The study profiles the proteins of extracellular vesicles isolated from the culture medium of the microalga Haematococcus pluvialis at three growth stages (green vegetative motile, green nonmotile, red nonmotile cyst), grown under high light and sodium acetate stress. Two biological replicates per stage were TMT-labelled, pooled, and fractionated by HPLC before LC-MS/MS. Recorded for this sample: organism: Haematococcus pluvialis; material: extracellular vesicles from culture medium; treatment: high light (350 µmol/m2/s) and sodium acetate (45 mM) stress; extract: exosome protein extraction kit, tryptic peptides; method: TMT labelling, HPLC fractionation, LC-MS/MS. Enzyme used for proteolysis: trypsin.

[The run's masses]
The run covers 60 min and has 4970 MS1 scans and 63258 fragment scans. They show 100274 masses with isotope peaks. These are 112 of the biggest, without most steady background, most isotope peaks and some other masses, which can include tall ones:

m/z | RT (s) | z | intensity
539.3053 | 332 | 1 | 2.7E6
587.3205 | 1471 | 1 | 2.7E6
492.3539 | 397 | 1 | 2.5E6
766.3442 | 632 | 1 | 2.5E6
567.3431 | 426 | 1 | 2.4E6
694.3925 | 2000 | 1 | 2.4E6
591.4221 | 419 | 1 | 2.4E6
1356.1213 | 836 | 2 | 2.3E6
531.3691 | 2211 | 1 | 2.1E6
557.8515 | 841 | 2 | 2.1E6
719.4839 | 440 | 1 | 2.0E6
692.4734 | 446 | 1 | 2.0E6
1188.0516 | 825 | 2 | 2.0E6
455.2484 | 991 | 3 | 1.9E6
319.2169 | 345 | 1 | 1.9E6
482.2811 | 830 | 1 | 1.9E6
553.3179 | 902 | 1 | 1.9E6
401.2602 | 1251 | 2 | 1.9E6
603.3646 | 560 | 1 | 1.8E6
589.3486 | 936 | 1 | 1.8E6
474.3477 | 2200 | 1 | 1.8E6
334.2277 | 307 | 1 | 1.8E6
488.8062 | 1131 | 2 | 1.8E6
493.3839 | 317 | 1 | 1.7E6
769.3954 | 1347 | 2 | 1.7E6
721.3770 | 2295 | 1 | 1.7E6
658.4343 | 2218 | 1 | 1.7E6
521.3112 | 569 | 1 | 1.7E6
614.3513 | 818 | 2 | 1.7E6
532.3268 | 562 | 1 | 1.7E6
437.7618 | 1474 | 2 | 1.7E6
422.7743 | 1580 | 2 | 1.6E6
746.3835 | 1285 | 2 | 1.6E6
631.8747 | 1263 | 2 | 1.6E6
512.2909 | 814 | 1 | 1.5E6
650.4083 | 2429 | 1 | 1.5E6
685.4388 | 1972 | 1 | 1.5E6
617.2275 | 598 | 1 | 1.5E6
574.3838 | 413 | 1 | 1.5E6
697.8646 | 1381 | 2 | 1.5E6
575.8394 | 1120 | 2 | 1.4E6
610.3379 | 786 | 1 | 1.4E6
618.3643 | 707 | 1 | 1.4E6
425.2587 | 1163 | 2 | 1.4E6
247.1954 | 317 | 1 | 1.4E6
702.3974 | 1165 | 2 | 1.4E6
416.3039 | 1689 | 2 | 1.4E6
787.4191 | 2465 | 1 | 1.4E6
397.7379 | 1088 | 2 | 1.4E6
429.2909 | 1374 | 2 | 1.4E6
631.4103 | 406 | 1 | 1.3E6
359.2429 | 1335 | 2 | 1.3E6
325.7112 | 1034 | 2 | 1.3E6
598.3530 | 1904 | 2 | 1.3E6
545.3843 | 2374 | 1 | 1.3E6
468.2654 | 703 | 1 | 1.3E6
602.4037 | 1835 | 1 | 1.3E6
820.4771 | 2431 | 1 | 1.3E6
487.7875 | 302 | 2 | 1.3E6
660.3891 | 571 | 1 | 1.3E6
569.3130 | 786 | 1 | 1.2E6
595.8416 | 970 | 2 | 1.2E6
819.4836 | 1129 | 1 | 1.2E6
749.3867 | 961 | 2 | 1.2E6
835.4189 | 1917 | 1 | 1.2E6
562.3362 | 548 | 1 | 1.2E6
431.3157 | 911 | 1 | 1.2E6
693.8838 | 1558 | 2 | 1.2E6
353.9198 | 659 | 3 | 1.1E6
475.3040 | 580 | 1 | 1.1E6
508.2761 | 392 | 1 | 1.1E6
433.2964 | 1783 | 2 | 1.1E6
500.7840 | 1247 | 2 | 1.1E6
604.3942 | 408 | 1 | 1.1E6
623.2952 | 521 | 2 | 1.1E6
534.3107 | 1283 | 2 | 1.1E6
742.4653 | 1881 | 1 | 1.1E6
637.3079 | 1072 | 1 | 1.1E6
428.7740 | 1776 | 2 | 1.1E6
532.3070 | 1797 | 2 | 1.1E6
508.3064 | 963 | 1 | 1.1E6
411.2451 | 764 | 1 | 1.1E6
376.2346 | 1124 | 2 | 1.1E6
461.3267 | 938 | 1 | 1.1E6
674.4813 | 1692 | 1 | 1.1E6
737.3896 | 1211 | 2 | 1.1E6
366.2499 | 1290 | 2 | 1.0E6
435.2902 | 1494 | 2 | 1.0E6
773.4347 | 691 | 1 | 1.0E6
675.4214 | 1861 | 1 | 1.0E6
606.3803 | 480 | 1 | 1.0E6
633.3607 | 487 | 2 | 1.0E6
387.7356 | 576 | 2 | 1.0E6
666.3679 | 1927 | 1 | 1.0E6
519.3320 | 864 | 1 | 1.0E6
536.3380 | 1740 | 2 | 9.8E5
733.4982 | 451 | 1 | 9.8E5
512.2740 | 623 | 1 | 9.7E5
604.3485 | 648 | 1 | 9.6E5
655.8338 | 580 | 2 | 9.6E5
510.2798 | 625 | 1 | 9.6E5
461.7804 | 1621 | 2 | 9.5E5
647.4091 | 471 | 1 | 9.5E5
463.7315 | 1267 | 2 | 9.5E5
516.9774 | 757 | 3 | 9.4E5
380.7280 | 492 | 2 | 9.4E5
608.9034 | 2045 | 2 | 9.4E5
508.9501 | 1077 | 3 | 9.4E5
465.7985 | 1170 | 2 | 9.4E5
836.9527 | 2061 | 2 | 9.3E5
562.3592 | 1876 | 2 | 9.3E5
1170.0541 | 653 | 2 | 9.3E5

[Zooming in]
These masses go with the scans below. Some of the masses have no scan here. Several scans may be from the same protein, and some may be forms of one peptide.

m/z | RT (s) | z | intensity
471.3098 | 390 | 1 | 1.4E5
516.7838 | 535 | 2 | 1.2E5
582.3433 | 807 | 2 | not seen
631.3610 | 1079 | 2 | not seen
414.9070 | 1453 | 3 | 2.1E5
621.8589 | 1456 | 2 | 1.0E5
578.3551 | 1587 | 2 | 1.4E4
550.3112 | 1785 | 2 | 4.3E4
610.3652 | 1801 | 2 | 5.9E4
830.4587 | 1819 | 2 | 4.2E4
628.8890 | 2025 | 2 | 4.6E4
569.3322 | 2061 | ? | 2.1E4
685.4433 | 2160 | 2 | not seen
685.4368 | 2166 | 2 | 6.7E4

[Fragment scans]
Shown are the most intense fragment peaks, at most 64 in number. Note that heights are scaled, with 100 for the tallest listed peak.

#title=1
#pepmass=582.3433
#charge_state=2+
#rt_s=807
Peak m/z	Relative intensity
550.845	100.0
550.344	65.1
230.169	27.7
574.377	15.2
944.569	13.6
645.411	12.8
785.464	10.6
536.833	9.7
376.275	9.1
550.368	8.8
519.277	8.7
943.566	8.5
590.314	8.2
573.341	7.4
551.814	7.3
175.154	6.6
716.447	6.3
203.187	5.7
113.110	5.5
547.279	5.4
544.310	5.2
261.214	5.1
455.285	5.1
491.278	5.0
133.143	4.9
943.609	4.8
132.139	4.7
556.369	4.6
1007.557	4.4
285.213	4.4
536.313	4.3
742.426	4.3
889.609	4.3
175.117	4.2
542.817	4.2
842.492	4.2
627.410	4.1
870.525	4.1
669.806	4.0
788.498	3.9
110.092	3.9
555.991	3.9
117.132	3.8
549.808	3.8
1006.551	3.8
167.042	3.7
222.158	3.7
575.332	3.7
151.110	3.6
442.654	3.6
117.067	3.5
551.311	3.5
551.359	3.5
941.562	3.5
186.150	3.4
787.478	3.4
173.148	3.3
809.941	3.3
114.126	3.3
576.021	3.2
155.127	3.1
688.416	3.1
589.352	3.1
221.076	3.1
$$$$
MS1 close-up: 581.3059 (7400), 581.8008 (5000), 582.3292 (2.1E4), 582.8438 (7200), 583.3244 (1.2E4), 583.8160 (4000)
Peaks accounted for: y1 +K(tmt) at 376.275, y3 +TP at 574.377, y4 +A at 645.411, y5 +A at 716.447, y6 +A at 787.478, b3 +(tmt)-M(ox)AA at 519.277, b4 +A at 590.314, y3-H2O at 556.369, y4-H2O at 627.410, a3 at 491.278, p-CH4SO++ at 550.344, p-H2O++ at 573.341, cleaved tag at 230.169
Peptide candidates:
* (tmt)-M(ox)AAATPK(tmt) (confidence 75%)

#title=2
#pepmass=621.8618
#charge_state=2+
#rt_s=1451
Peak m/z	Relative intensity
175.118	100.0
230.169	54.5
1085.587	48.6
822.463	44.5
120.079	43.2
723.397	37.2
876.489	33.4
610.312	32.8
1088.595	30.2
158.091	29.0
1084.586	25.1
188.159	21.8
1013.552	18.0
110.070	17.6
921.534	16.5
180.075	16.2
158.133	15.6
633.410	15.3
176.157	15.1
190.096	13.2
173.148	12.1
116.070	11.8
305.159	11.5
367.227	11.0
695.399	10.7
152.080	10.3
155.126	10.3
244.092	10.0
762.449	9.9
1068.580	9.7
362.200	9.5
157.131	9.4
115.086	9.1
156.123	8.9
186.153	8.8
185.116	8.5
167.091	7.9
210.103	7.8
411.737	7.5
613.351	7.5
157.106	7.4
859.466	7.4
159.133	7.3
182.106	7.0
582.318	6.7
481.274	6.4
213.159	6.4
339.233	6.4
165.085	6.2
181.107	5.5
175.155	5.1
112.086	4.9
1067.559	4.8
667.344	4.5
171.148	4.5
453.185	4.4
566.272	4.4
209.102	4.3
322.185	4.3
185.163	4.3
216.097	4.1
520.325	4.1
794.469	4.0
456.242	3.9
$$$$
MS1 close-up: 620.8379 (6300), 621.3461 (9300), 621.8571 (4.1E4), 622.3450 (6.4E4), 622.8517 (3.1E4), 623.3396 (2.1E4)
Peaks accounted for: y1 +R at 175.118, y2 +F at 322.185, y4 +VV at 520.325, y5 +I at 633.410, y6 +E at 762.449, y7 +N at 876.489, b1 +(tmt)-H at 367.227, b2 +N at 481.274, b3 +E at 610.312, b4 +I at 723.397, b4++ at 362.200, b5 +V at 822.463, b5++ at 411.737, b6 +V at 921.534, y1-H2O at 157.106, y1-NH3 at 158.091, y2-NH3 at 305.159, y7-NH3 at 859.466, a1 at 339.233, a3 at 582.318, a4 at 695.399, a5 at 794.469, p-NH3++ at 613.351, int. IV-CO at 185.163, int. IV at 213.159, int. NE-CO at 216.097, int. NE at 244.092, int. NEIV at 456.242, imm(H) at 110.070, imm(R-NH3) at 112.086, imm(F) at 120.079, cleaved tag at 230.169
Peptide candidates:
* (tmt)-HNEIVVFR (confidence 99%)

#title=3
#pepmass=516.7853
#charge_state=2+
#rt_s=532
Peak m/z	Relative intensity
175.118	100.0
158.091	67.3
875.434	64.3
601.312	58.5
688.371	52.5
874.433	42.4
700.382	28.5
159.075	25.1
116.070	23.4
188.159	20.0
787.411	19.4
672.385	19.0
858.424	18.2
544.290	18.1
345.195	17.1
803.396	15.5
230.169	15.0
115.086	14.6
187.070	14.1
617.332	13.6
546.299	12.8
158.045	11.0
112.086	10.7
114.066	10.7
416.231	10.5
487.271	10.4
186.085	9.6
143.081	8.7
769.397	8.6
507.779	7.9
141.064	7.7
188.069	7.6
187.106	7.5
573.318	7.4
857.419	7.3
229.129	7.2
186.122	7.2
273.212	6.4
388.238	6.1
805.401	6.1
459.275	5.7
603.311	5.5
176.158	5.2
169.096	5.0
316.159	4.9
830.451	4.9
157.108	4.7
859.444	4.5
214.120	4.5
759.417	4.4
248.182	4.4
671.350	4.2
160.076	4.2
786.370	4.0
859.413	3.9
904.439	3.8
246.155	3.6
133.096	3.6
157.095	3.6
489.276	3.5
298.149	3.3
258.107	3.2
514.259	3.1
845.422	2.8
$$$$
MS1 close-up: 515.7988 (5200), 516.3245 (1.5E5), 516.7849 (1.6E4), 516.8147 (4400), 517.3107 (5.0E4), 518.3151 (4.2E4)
Peaks accounted for: y1 +R at 175.118, y2 +A at 246.155, y5 +GVS at 489.276, y6 +G at 546.299, y7 +A at 617.332, y8 +A at 688.371, b1 +(tmt)-D at 345.195, b2 +A at 416.231, b3 +A at 487.271, b4 +G at 544.290, b5 +G at 601.312, b6 +V at 700.382, b7 +S at 787.411, y1-H2O at 157.108, y1-NH3 at 158.091, y2-NH3 at 229.129, y3-NH3 at 316.159, y8-NH3 at 671.350, b7-H2O at 769.397, a2 at 388.238, a3 at 459.275, a5 at 573.318, a6 at 672.385, a7 at 759.417, p-H2O++ at 507.779, int. AA-CO at 115.086, int. SA-H2O at 141.064, int. AA at 143.081, int. GV at 157.095, int. SA at 159.075, int. VS-H2O at 169.096, int. AGG at 186.085, int. VS at 187.106, int. GGV at 214.120, imm(R-NH3) at 112.086, cleaved tag at 230.169
Peptide candidates:
* (tmt)-DAAGGVSAR (confidence 99%)

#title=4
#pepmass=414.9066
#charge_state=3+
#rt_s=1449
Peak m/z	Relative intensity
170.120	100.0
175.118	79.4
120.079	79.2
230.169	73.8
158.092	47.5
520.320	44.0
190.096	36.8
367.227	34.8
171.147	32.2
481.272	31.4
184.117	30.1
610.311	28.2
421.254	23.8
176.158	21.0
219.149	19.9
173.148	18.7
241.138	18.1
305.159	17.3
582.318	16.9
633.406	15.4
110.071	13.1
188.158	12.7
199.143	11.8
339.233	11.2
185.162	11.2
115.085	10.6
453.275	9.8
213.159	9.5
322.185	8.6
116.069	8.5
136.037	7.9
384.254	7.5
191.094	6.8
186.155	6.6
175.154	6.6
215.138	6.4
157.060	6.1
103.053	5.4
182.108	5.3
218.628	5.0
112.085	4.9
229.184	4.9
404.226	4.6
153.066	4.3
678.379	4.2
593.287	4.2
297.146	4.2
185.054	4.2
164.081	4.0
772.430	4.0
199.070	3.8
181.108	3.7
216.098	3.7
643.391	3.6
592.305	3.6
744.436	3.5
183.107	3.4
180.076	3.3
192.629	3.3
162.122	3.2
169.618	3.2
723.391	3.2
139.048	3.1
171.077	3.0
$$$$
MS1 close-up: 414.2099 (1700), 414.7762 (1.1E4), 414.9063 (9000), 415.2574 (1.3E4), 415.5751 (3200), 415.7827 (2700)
Same neutral mass as scan 2, at another charge and at about the same time. The peaks in common include scan 2's b1, b2, b3, b4, y1, y2, y4 and y5.
Peaks accounted for: y1 +R at 175.118, y2 +F at 322.185, y3 +V at 421.254, y4 +V at 520.320, y5 +I at 633.406, b1 +(tmt)-H at 367.227, b1++ at 184.117, b2 +N at 481.272, b2++ at 241.138, b3 +E at 610.311, b4 +I at 723.391, y1-NH3 at 158.092, y2-NH3 at 305.159, y3-NH3 at 404.226, y6-H2O at 744.436, b3-H2O at 592.305, b3-NH3 at 593.287, b3-NH3++ at 297.146, a1 at 339.233, a2 at 453.275, a3 at 582.318, int. VV-CO at 171.147, int. IV-CO at 185.162, int. VV at 199.143, int. IV at 213.159, imm(H) at 110.071, imm(R-NH3) at 112.085, imm(F) at 120.079, cleaved tag at 230.169
Peptide candidates:
* (tmt)-HNEIVVFR (confidence 99%)

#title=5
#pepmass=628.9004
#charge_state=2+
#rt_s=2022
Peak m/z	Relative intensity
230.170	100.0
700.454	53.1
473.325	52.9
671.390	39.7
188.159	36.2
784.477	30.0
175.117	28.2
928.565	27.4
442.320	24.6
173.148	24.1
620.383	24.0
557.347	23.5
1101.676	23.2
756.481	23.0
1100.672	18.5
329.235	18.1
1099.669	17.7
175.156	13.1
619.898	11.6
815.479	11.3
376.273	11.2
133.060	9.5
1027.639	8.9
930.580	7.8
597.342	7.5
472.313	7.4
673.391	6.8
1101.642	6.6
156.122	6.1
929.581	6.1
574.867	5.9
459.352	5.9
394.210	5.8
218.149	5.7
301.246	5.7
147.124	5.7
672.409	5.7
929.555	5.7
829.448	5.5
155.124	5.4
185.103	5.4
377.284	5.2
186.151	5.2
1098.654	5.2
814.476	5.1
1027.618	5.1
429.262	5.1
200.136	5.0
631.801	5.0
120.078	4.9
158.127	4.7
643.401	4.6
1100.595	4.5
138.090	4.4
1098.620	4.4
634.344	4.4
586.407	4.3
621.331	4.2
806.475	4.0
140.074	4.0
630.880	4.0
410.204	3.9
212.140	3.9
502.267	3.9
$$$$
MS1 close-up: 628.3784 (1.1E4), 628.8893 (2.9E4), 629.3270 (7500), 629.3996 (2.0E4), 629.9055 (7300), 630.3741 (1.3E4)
Peaks accounted for: y1 +K(tmt) at 376.273, y2 +P at 473.325, y3 +L at 586.407, y4 +N at 700.454, y5 +D at 815.479, y6 +I at 928.565, b1 +(tmt)-V at 329.235, b2 +I at 442.320, b3 +D at 557.347, b4 +N at 671.390, b5 +L at 784.477, a1 at 301.246, a5 at 756.481, p-H2O++ at 619.898, p-NH3++ at 620.383, cleaved tag at 230.170
Peptide candidates:
* (tmt)-VIDNLPK(tmt) (confidence 99%)

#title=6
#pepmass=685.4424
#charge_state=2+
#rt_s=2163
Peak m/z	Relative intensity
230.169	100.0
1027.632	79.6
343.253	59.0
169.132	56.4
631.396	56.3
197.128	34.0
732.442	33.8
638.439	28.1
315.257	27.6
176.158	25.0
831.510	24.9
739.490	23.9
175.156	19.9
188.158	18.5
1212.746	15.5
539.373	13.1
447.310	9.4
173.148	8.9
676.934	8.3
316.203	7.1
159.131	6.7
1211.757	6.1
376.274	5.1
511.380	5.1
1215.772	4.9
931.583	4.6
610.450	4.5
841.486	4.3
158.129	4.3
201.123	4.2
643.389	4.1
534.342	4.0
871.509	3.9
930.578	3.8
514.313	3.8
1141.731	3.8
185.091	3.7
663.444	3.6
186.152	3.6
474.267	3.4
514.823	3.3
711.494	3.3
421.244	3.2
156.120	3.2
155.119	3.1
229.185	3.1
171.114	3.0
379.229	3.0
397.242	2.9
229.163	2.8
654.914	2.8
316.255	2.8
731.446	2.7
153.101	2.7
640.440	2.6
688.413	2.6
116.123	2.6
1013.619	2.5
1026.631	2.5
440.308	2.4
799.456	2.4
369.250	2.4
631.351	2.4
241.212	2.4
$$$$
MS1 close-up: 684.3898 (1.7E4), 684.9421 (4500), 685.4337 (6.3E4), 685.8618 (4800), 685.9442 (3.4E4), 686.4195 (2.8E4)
Peaks accounted for: y1 +K(tmt) at 376.274, y2 +A at 447.310, y3 +S at 534.342, y4 +P at 631.396, y4++ at 316.203, y5 +T at 732.442, y6 +V at 831.510, y7 +V at 930.578, y8 +P at 1027.632, y8++ at 514.313, b1 +(tmt)-L at 343.253, b2 +P at 440.308, b3 +V at 539.373, b4 +V at 638.439, b5 +T at 739.490, a1 at 315.257, a3 at 511.380, a4 at 610.450, a5 at 711.494, p-NH3++ at 676.934, int. PV-CO at 169.132, int. PS at 185.091, int. PV at 197.128, int. VT at 201.123, int. PVVT at 397.242, cleaved tag at 230.169
Peptide candidates:
* (tmt)-LPVVTPSAK(tmt) (confidence 99%)

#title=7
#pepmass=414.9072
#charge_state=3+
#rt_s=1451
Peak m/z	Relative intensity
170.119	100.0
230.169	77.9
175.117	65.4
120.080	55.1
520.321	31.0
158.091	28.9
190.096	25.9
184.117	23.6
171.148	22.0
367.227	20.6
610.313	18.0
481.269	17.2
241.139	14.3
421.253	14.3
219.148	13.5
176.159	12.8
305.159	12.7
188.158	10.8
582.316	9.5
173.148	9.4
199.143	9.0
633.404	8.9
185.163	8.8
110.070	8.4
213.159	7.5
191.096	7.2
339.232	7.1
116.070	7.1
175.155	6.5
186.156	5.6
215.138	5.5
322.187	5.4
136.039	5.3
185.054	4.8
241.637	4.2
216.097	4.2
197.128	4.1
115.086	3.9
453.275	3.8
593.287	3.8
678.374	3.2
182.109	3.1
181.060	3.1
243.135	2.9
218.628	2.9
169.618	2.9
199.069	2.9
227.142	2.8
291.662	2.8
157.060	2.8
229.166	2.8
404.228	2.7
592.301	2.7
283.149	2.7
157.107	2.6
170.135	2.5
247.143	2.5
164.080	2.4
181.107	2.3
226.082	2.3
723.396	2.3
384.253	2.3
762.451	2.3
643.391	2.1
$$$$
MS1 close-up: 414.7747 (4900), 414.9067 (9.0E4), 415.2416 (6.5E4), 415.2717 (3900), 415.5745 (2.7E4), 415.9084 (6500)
The same precursor as scan 4 and at about the same time. Shared peaks include that scan's b2++, b3, b4, y1, y2, y3, y4 and y5.
Peaks accounted for: y1 +R at 175.117, y2 +F at 322.187, y3 +V at 421.253, y4 +V at 520.321, y5 +I at 633.404, y6 +E at 762.451, b1 +(tmt)-H at 367.227, b1++ at 184.117, b2 +N at 481.269, b2++ at 241.139, b3 +E at 610.313, b4 +I at 723.396, y1-H2O at 157.107, y1-NH3 at 158.091, y2-NH3 at 305.159, y3-NH3 at 404.228, b3-H2O at 592.301, b3-NH3 at 593.287, a1 at 339.232, a2 at 453.275, a3 at 582.316, int. VV-CO at 171.148, int. IV-CO at 185.163, int. VV at 199.143, int. IV at 213.159, int. EI-CO at 215.138, int. VF-CO at 219.148, int. EI at 243.135, int. VF at 247.143, imm(H) at 110.070, imm(F) at 120.080, cleaved tag at 230.169
Peptide candidates:
* (tmt)-HNEIVVFR (confidence 99%)

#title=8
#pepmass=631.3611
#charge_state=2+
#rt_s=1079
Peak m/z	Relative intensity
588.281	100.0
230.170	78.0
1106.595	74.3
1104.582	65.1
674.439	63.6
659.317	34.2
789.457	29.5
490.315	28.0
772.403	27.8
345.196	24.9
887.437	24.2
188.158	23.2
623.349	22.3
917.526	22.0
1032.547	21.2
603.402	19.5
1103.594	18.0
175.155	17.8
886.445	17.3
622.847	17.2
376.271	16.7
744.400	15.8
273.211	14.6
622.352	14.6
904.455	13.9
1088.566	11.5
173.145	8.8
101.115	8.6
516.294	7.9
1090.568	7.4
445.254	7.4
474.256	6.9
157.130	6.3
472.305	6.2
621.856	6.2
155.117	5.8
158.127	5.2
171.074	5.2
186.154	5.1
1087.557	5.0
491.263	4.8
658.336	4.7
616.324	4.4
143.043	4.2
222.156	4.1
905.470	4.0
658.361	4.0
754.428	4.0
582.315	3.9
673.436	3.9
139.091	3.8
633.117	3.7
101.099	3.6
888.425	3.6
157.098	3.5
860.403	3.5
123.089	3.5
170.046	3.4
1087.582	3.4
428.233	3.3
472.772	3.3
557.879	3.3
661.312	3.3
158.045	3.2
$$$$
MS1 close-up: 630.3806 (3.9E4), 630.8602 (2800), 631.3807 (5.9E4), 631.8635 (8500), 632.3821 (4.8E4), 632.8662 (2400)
Peaks accounted for: y1 +K(tmt) at 376.271, y2 +N at 490.315, y3 +L at 603.402, y4 +A at 674.439, y5 +D at 789.457, y6 +Q at 917.526, b1 +(tmt)-D at 345.196, b3 +QD at 588.281, b4 +A at 659.317, b5 +L at 772.403, b6 +N at 886.445, y2-H2O at 472.305, a2 at 445.254, p-H2O++ at 622.352, p-NH3++ at 622.847, cleaved tag at 230.170, p-NH3++ iso1 at 623.349
Peptide candidates:
* (tmt)-DQDALNK(tmt) (confidence 98%)

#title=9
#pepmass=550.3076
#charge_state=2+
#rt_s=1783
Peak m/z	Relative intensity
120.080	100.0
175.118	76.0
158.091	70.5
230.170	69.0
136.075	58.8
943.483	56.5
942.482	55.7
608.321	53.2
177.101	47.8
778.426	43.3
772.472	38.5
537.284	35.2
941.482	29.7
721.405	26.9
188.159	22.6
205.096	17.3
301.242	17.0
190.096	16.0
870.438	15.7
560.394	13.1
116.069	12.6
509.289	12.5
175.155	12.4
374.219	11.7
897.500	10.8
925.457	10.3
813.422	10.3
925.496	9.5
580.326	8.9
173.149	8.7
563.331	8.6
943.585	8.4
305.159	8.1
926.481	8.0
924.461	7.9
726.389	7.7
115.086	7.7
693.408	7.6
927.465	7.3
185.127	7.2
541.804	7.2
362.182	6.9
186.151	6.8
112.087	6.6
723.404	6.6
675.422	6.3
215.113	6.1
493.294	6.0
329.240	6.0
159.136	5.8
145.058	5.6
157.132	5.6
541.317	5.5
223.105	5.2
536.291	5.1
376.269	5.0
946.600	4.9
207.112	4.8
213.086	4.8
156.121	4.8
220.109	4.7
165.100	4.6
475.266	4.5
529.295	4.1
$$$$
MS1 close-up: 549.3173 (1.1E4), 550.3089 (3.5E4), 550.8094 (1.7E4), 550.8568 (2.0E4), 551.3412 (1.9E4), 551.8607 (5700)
Peaks accounted for: y1 +R at 175.118, y5 at 563.331, y6 +Y at 726.389, y7 +S at 813.422, b2 +(tmt)-GS at 374.219, b3 +Y at 537.284, b4 +A at 608.321, b5 +L at 721.405, b6 +G at 778.426, b7 +F at 925.496, y1-NH3 at 158.091, y2-NH3 at 305.159, y3-NH3 at 362.182, y4-NH3 at 475.266, a3 at 509.289, a4 at 580.326, a5 at 693.408, a7 at 897.500, int. AL-CO at 157.132, int. GF-CO at 177.101, int. AL at 185.127, int. GF at 205.096, imm(R-NH3) at 112.087, imm(F) at 120.080, imm(Y) at 136.075, cleaved tag at 230.170
Peptide candidates:
* (tmt)-GSYALGFR (confidence 99%)

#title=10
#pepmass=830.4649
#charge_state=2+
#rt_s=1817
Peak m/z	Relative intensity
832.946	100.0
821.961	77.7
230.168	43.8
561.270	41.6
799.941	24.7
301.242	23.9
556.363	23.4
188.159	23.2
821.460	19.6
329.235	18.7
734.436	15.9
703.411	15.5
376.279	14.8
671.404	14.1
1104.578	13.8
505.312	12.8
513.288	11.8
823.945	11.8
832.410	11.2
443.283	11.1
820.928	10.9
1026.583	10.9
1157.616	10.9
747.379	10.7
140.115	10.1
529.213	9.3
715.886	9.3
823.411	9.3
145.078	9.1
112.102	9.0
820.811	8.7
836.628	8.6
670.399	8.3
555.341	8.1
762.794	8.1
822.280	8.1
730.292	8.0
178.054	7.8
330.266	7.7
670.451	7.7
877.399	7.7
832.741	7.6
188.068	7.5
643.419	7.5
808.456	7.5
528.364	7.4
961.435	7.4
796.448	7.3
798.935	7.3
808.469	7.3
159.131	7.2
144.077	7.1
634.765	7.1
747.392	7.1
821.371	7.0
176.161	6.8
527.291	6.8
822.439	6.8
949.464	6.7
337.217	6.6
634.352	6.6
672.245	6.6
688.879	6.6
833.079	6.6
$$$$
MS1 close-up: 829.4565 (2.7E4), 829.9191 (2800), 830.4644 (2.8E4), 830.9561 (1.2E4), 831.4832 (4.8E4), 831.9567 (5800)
Peaks accounted for: y1 +K(tmt) at 376.279, y2 +E at 505.312, y3 +E at 634.352, y8 at 1104.578, b1 +(tmt)-V at 329.235, b2 +N at 443.283, b3 +I at 556.363, b4 +N at 670.399, b8 at 1026.583, a1 at 301.242, a3 at 528.364, p-H2O++ at 821.460, p-NH3++ at 821.961, cleaved tag at 230.168
Peptide candidates:
* (tmt)-VNINGGLEEEK(tmt) (confidence 99%)

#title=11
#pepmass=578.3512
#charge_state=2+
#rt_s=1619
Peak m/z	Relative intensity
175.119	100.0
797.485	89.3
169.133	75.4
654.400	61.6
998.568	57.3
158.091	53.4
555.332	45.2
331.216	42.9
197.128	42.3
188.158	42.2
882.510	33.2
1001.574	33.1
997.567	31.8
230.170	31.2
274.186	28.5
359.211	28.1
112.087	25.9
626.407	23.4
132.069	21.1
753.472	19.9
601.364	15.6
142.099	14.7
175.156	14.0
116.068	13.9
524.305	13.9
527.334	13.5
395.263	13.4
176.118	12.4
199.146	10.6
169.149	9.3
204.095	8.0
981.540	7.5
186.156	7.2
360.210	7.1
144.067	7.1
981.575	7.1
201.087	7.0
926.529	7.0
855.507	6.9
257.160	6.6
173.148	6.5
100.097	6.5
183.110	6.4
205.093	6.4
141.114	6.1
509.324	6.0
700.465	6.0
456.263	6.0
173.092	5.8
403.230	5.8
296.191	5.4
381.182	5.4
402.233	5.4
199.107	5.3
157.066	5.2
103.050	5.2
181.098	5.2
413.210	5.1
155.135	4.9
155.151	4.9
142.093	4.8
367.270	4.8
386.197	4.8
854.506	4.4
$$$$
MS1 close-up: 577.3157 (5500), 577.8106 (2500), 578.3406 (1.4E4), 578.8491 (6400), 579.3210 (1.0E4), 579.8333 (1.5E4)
Peaks accounted for: y1 +R at 175.119, y2 +V at 274.186, y3 +E at 403.230, y5 +VV at 601.364, y7 +PV at 797.485, b1 +(tmt)-E at 359.211, b2 +P at 456.263, b3 +V at 555.332, b4 +V at 654.400, b5 +V at 753.472, b6 +E at 882.510, b7 +V at 981.575, y1-NH3 at 158.091, y2-NH3 at 257.160, y3-NH3 at 386.197, a1 at 331.216, a3 at 527.334, a4 at 626.407, int. PV-CO at 169.133, int. PV at 197.128, int. PVVV at 395.263, int. PVVVE at 524.305, imm(R-NH3) at 112.087, cleaved tag at 230.170
Peptide candidates:
* (tmt)-EPVVVEVR (confidence 99%)

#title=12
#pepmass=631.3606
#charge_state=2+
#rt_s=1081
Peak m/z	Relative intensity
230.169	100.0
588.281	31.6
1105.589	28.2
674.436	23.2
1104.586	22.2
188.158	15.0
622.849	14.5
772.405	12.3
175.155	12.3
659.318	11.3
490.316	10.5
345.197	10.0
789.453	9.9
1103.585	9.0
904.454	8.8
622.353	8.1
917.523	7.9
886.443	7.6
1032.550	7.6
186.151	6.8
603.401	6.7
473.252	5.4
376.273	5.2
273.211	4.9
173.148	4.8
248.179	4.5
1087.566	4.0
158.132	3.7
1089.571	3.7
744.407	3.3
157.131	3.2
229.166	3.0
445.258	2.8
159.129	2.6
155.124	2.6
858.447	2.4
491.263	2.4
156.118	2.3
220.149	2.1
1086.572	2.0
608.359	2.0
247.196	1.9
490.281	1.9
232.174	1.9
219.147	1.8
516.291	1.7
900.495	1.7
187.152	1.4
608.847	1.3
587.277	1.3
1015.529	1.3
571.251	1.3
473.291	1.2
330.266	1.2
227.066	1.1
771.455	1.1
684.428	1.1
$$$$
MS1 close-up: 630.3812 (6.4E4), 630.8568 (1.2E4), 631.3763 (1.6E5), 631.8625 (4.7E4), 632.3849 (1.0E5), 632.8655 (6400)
The same precursor as scan 8 and at about the same time. The peaks in common include scan 8's b4, b5, b6, y1, y2, y3, y4 and y6.
Peaks accounted for: y1 +K(tmt) at 376.273, y2 +N at 490.316, y3 +L at 603.401, y4 +A at 674.436, y6 +QD at 917.523, b1 +(tmt)-D at 345.197, b2 +Q at 473.252, b3 +D at 588.281, b4 +A at 659.318, b5 +L at 772.405, b6 +N at 886.443, y2-NH3 at 473.291, y5-H2O at 771.455, y6-NH3 at 900.495, b3-NH3 at 571.251, a2 at 445.258, a5 at 744.407, a6 at 858.447, p-H2O++ at 622.353, p-NH3++ at 622.849, cleaved tag at 230.169
Peptide candidates:
* (tmt)-DQDALNK(tmt) (confidence 99%)

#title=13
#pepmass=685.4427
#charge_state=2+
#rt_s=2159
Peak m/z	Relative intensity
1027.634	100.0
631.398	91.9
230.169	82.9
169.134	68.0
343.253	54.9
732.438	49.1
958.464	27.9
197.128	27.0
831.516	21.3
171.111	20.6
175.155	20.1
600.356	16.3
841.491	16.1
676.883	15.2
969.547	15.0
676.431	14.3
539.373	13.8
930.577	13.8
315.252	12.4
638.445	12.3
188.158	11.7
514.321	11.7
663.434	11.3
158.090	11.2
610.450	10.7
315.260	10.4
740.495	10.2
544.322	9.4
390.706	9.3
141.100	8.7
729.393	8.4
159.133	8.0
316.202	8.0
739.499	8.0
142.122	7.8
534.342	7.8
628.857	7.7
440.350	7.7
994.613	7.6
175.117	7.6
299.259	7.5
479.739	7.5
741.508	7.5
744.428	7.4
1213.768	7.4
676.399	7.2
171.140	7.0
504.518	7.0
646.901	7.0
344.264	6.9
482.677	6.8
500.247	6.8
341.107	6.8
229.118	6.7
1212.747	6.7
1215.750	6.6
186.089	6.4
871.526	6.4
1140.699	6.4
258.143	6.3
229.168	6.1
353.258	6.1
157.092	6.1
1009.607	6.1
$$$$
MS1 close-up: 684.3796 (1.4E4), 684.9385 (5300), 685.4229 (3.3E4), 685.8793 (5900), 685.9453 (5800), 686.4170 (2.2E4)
Same precursor as scan 6 and at about the same time. Shared peaks include that scan's y3, y4, y4++, y5, y6, y7, y8 and y8++.
Peaks accounted for: y3 +SAK(tmt) at 534.342, y4 +P at 631.398, y4++ at 316.202, y5 +T at 732.438, y6 +V at 831.516, y7 +V at 930.577, y8 +P at 1027.634, y8++ at 514.321, b1 +(tmt)-L at 343.253, b3 +PV at 539.373, b4 +V at 638.445, b5 +T at 739.499, b8 +PSA at 994.613, y8-H2O at 1009.607, a1 at 315.260, a4 at 610.450, p-H2O++ at 676.431, int. PV-CO at 169.134, int. PV at 197.128, cleaved tag at 230.169
Peptide candidates:
* (tmt)-LPVVTPSAK(tmt) (confidence 99%)

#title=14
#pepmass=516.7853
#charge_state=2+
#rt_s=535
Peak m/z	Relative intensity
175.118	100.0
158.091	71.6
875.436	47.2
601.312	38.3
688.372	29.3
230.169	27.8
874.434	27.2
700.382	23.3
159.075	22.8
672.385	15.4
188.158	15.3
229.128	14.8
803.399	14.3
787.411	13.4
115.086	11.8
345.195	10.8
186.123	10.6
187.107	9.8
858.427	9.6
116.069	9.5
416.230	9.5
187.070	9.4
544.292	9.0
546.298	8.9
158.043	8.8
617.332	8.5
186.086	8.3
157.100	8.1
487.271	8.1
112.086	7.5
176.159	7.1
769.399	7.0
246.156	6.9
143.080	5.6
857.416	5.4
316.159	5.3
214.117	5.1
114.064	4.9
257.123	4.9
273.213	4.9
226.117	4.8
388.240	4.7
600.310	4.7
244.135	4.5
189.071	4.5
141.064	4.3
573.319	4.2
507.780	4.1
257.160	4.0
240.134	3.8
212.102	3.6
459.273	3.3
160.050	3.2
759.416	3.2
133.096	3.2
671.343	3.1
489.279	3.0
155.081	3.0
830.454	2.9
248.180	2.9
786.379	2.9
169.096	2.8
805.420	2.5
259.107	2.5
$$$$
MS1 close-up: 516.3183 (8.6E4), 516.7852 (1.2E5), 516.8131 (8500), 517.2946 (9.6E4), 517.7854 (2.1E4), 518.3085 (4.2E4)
The same precursor as scan 3 and at about the same time. Shared peaks include scan 3's b6, b7, y1, y2, y5, y6, y7 and y8.
Peaks accounted for: y1 +R at 175.118, y2 +A at 246.156, y5 +GVS at 489.279, y6 +G at 546.298, y7 +A at 617.332, y8 +A at 688.372, b1 +(tmt)-D at 345.195, b2 +A at 416.230, b3 +A at 487.271, b4 +G at 544.292, b5 +G at 601.312, b6 +V at 700.382, b7 +S at 787.411, y1-NH3 at 158.091, y2-NH3 at 229.128, y3-NH3 at 316.159, y7-NH3 at 600.310, y8-NH3 at 671.343, b7-H2O at 769.399, a2 at 388.240, a3 at 459.273, a5 at 573.319, a6 at 672.385, a7 at 759.416, p-H2O++ at 507.780, int. AA-CO at 115.086, int. SA-H2O at 141.064, int. AA at 143.080, int. SA at 159.075, int. VS-H2O at 169.096, int. AGG at 186.086, int. VS at 187.107, int. GGV at 214.117, int. AAGG at 257.123, imm(R-NH3) at 112.086, cleaved tag at 230.169
Peptide candidates:
* (tmt)-DAAGGVSAR (confidence 99%)

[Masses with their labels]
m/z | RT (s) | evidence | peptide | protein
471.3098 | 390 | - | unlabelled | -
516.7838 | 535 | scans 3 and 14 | (tmt)-DAAGGVSAR | 26S proteasome regulatory subunit (A0A699YRE4)
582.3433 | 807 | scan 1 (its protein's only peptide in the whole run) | (tmt)-M(ox)AAATPK(tmt) (uncertain) | Uncharacterized protein (A0A699Z007), if the peptide is right (rests on one peptide)
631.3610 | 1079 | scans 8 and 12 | (tmt)-DQDALNK(tmt) | Calcium-transporting ATPase (A0A699ZBV2)
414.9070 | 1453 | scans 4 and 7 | (tmt)-HNEIVVFR | Heme-binding protein 2 (A0A6A0ADE1)
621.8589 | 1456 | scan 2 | (tmt)-HNEIVVFR | Heme-binding protein 2 (A0A6A0ADE1)
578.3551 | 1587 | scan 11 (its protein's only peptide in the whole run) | (tmt)-EPVVVEVR | Uncharacterized protein (A0A6A0A9N1) (rests on one peptide)
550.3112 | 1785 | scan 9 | (tmt)-GSYALGFR | Heme-binding protein 2 (A0A6A0ADE1)
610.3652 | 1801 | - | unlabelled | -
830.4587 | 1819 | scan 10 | (tmt)-VNINGGLEEEK(tmt) | Calcium-transporting ATPase (A0A699ZBV2)
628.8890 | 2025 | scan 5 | (tmt)-VIDNLPK(tmt) | Heme-binding protein 2 (A0A6A0ADE1)
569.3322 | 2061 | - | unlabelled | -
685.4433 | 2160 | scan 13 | (tmt)-LPVVTPSAK(tmt) | 26S proteasome regulatory subunit (A0A699YRE4)
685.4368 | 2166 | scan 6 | (tmt)-LPVVTPSAK(tmt) | 26S proteasome regulatory subunit (A0A699YRE4)

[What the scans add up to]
- Scans 2, 4, 5, 7 and 9: 3 peptides of Heme-binding protein 2 (HaLaN_28595, A0A6A0ADE1, Haematococcus lacustris). These scans cover residues 163-169, 178-185 and 225-232 of its 262 residues.
- Scans 3, 6, 13 and 14: 2 peptides of 26S proteasome regulatory subunit (HaLaN_04486, A0A699YRE4, Haematococcus lacustris). These scans cover residues 58-75 of its 426 residues.
- Scans 8, 10 and 12: 2 peptides of Calcium-transporting ATPase (HaLaN_13142, A0A699ZBV2, Haematococcus lacustris). These scans cover residues 10-20 and 39-45 of its 197 residues.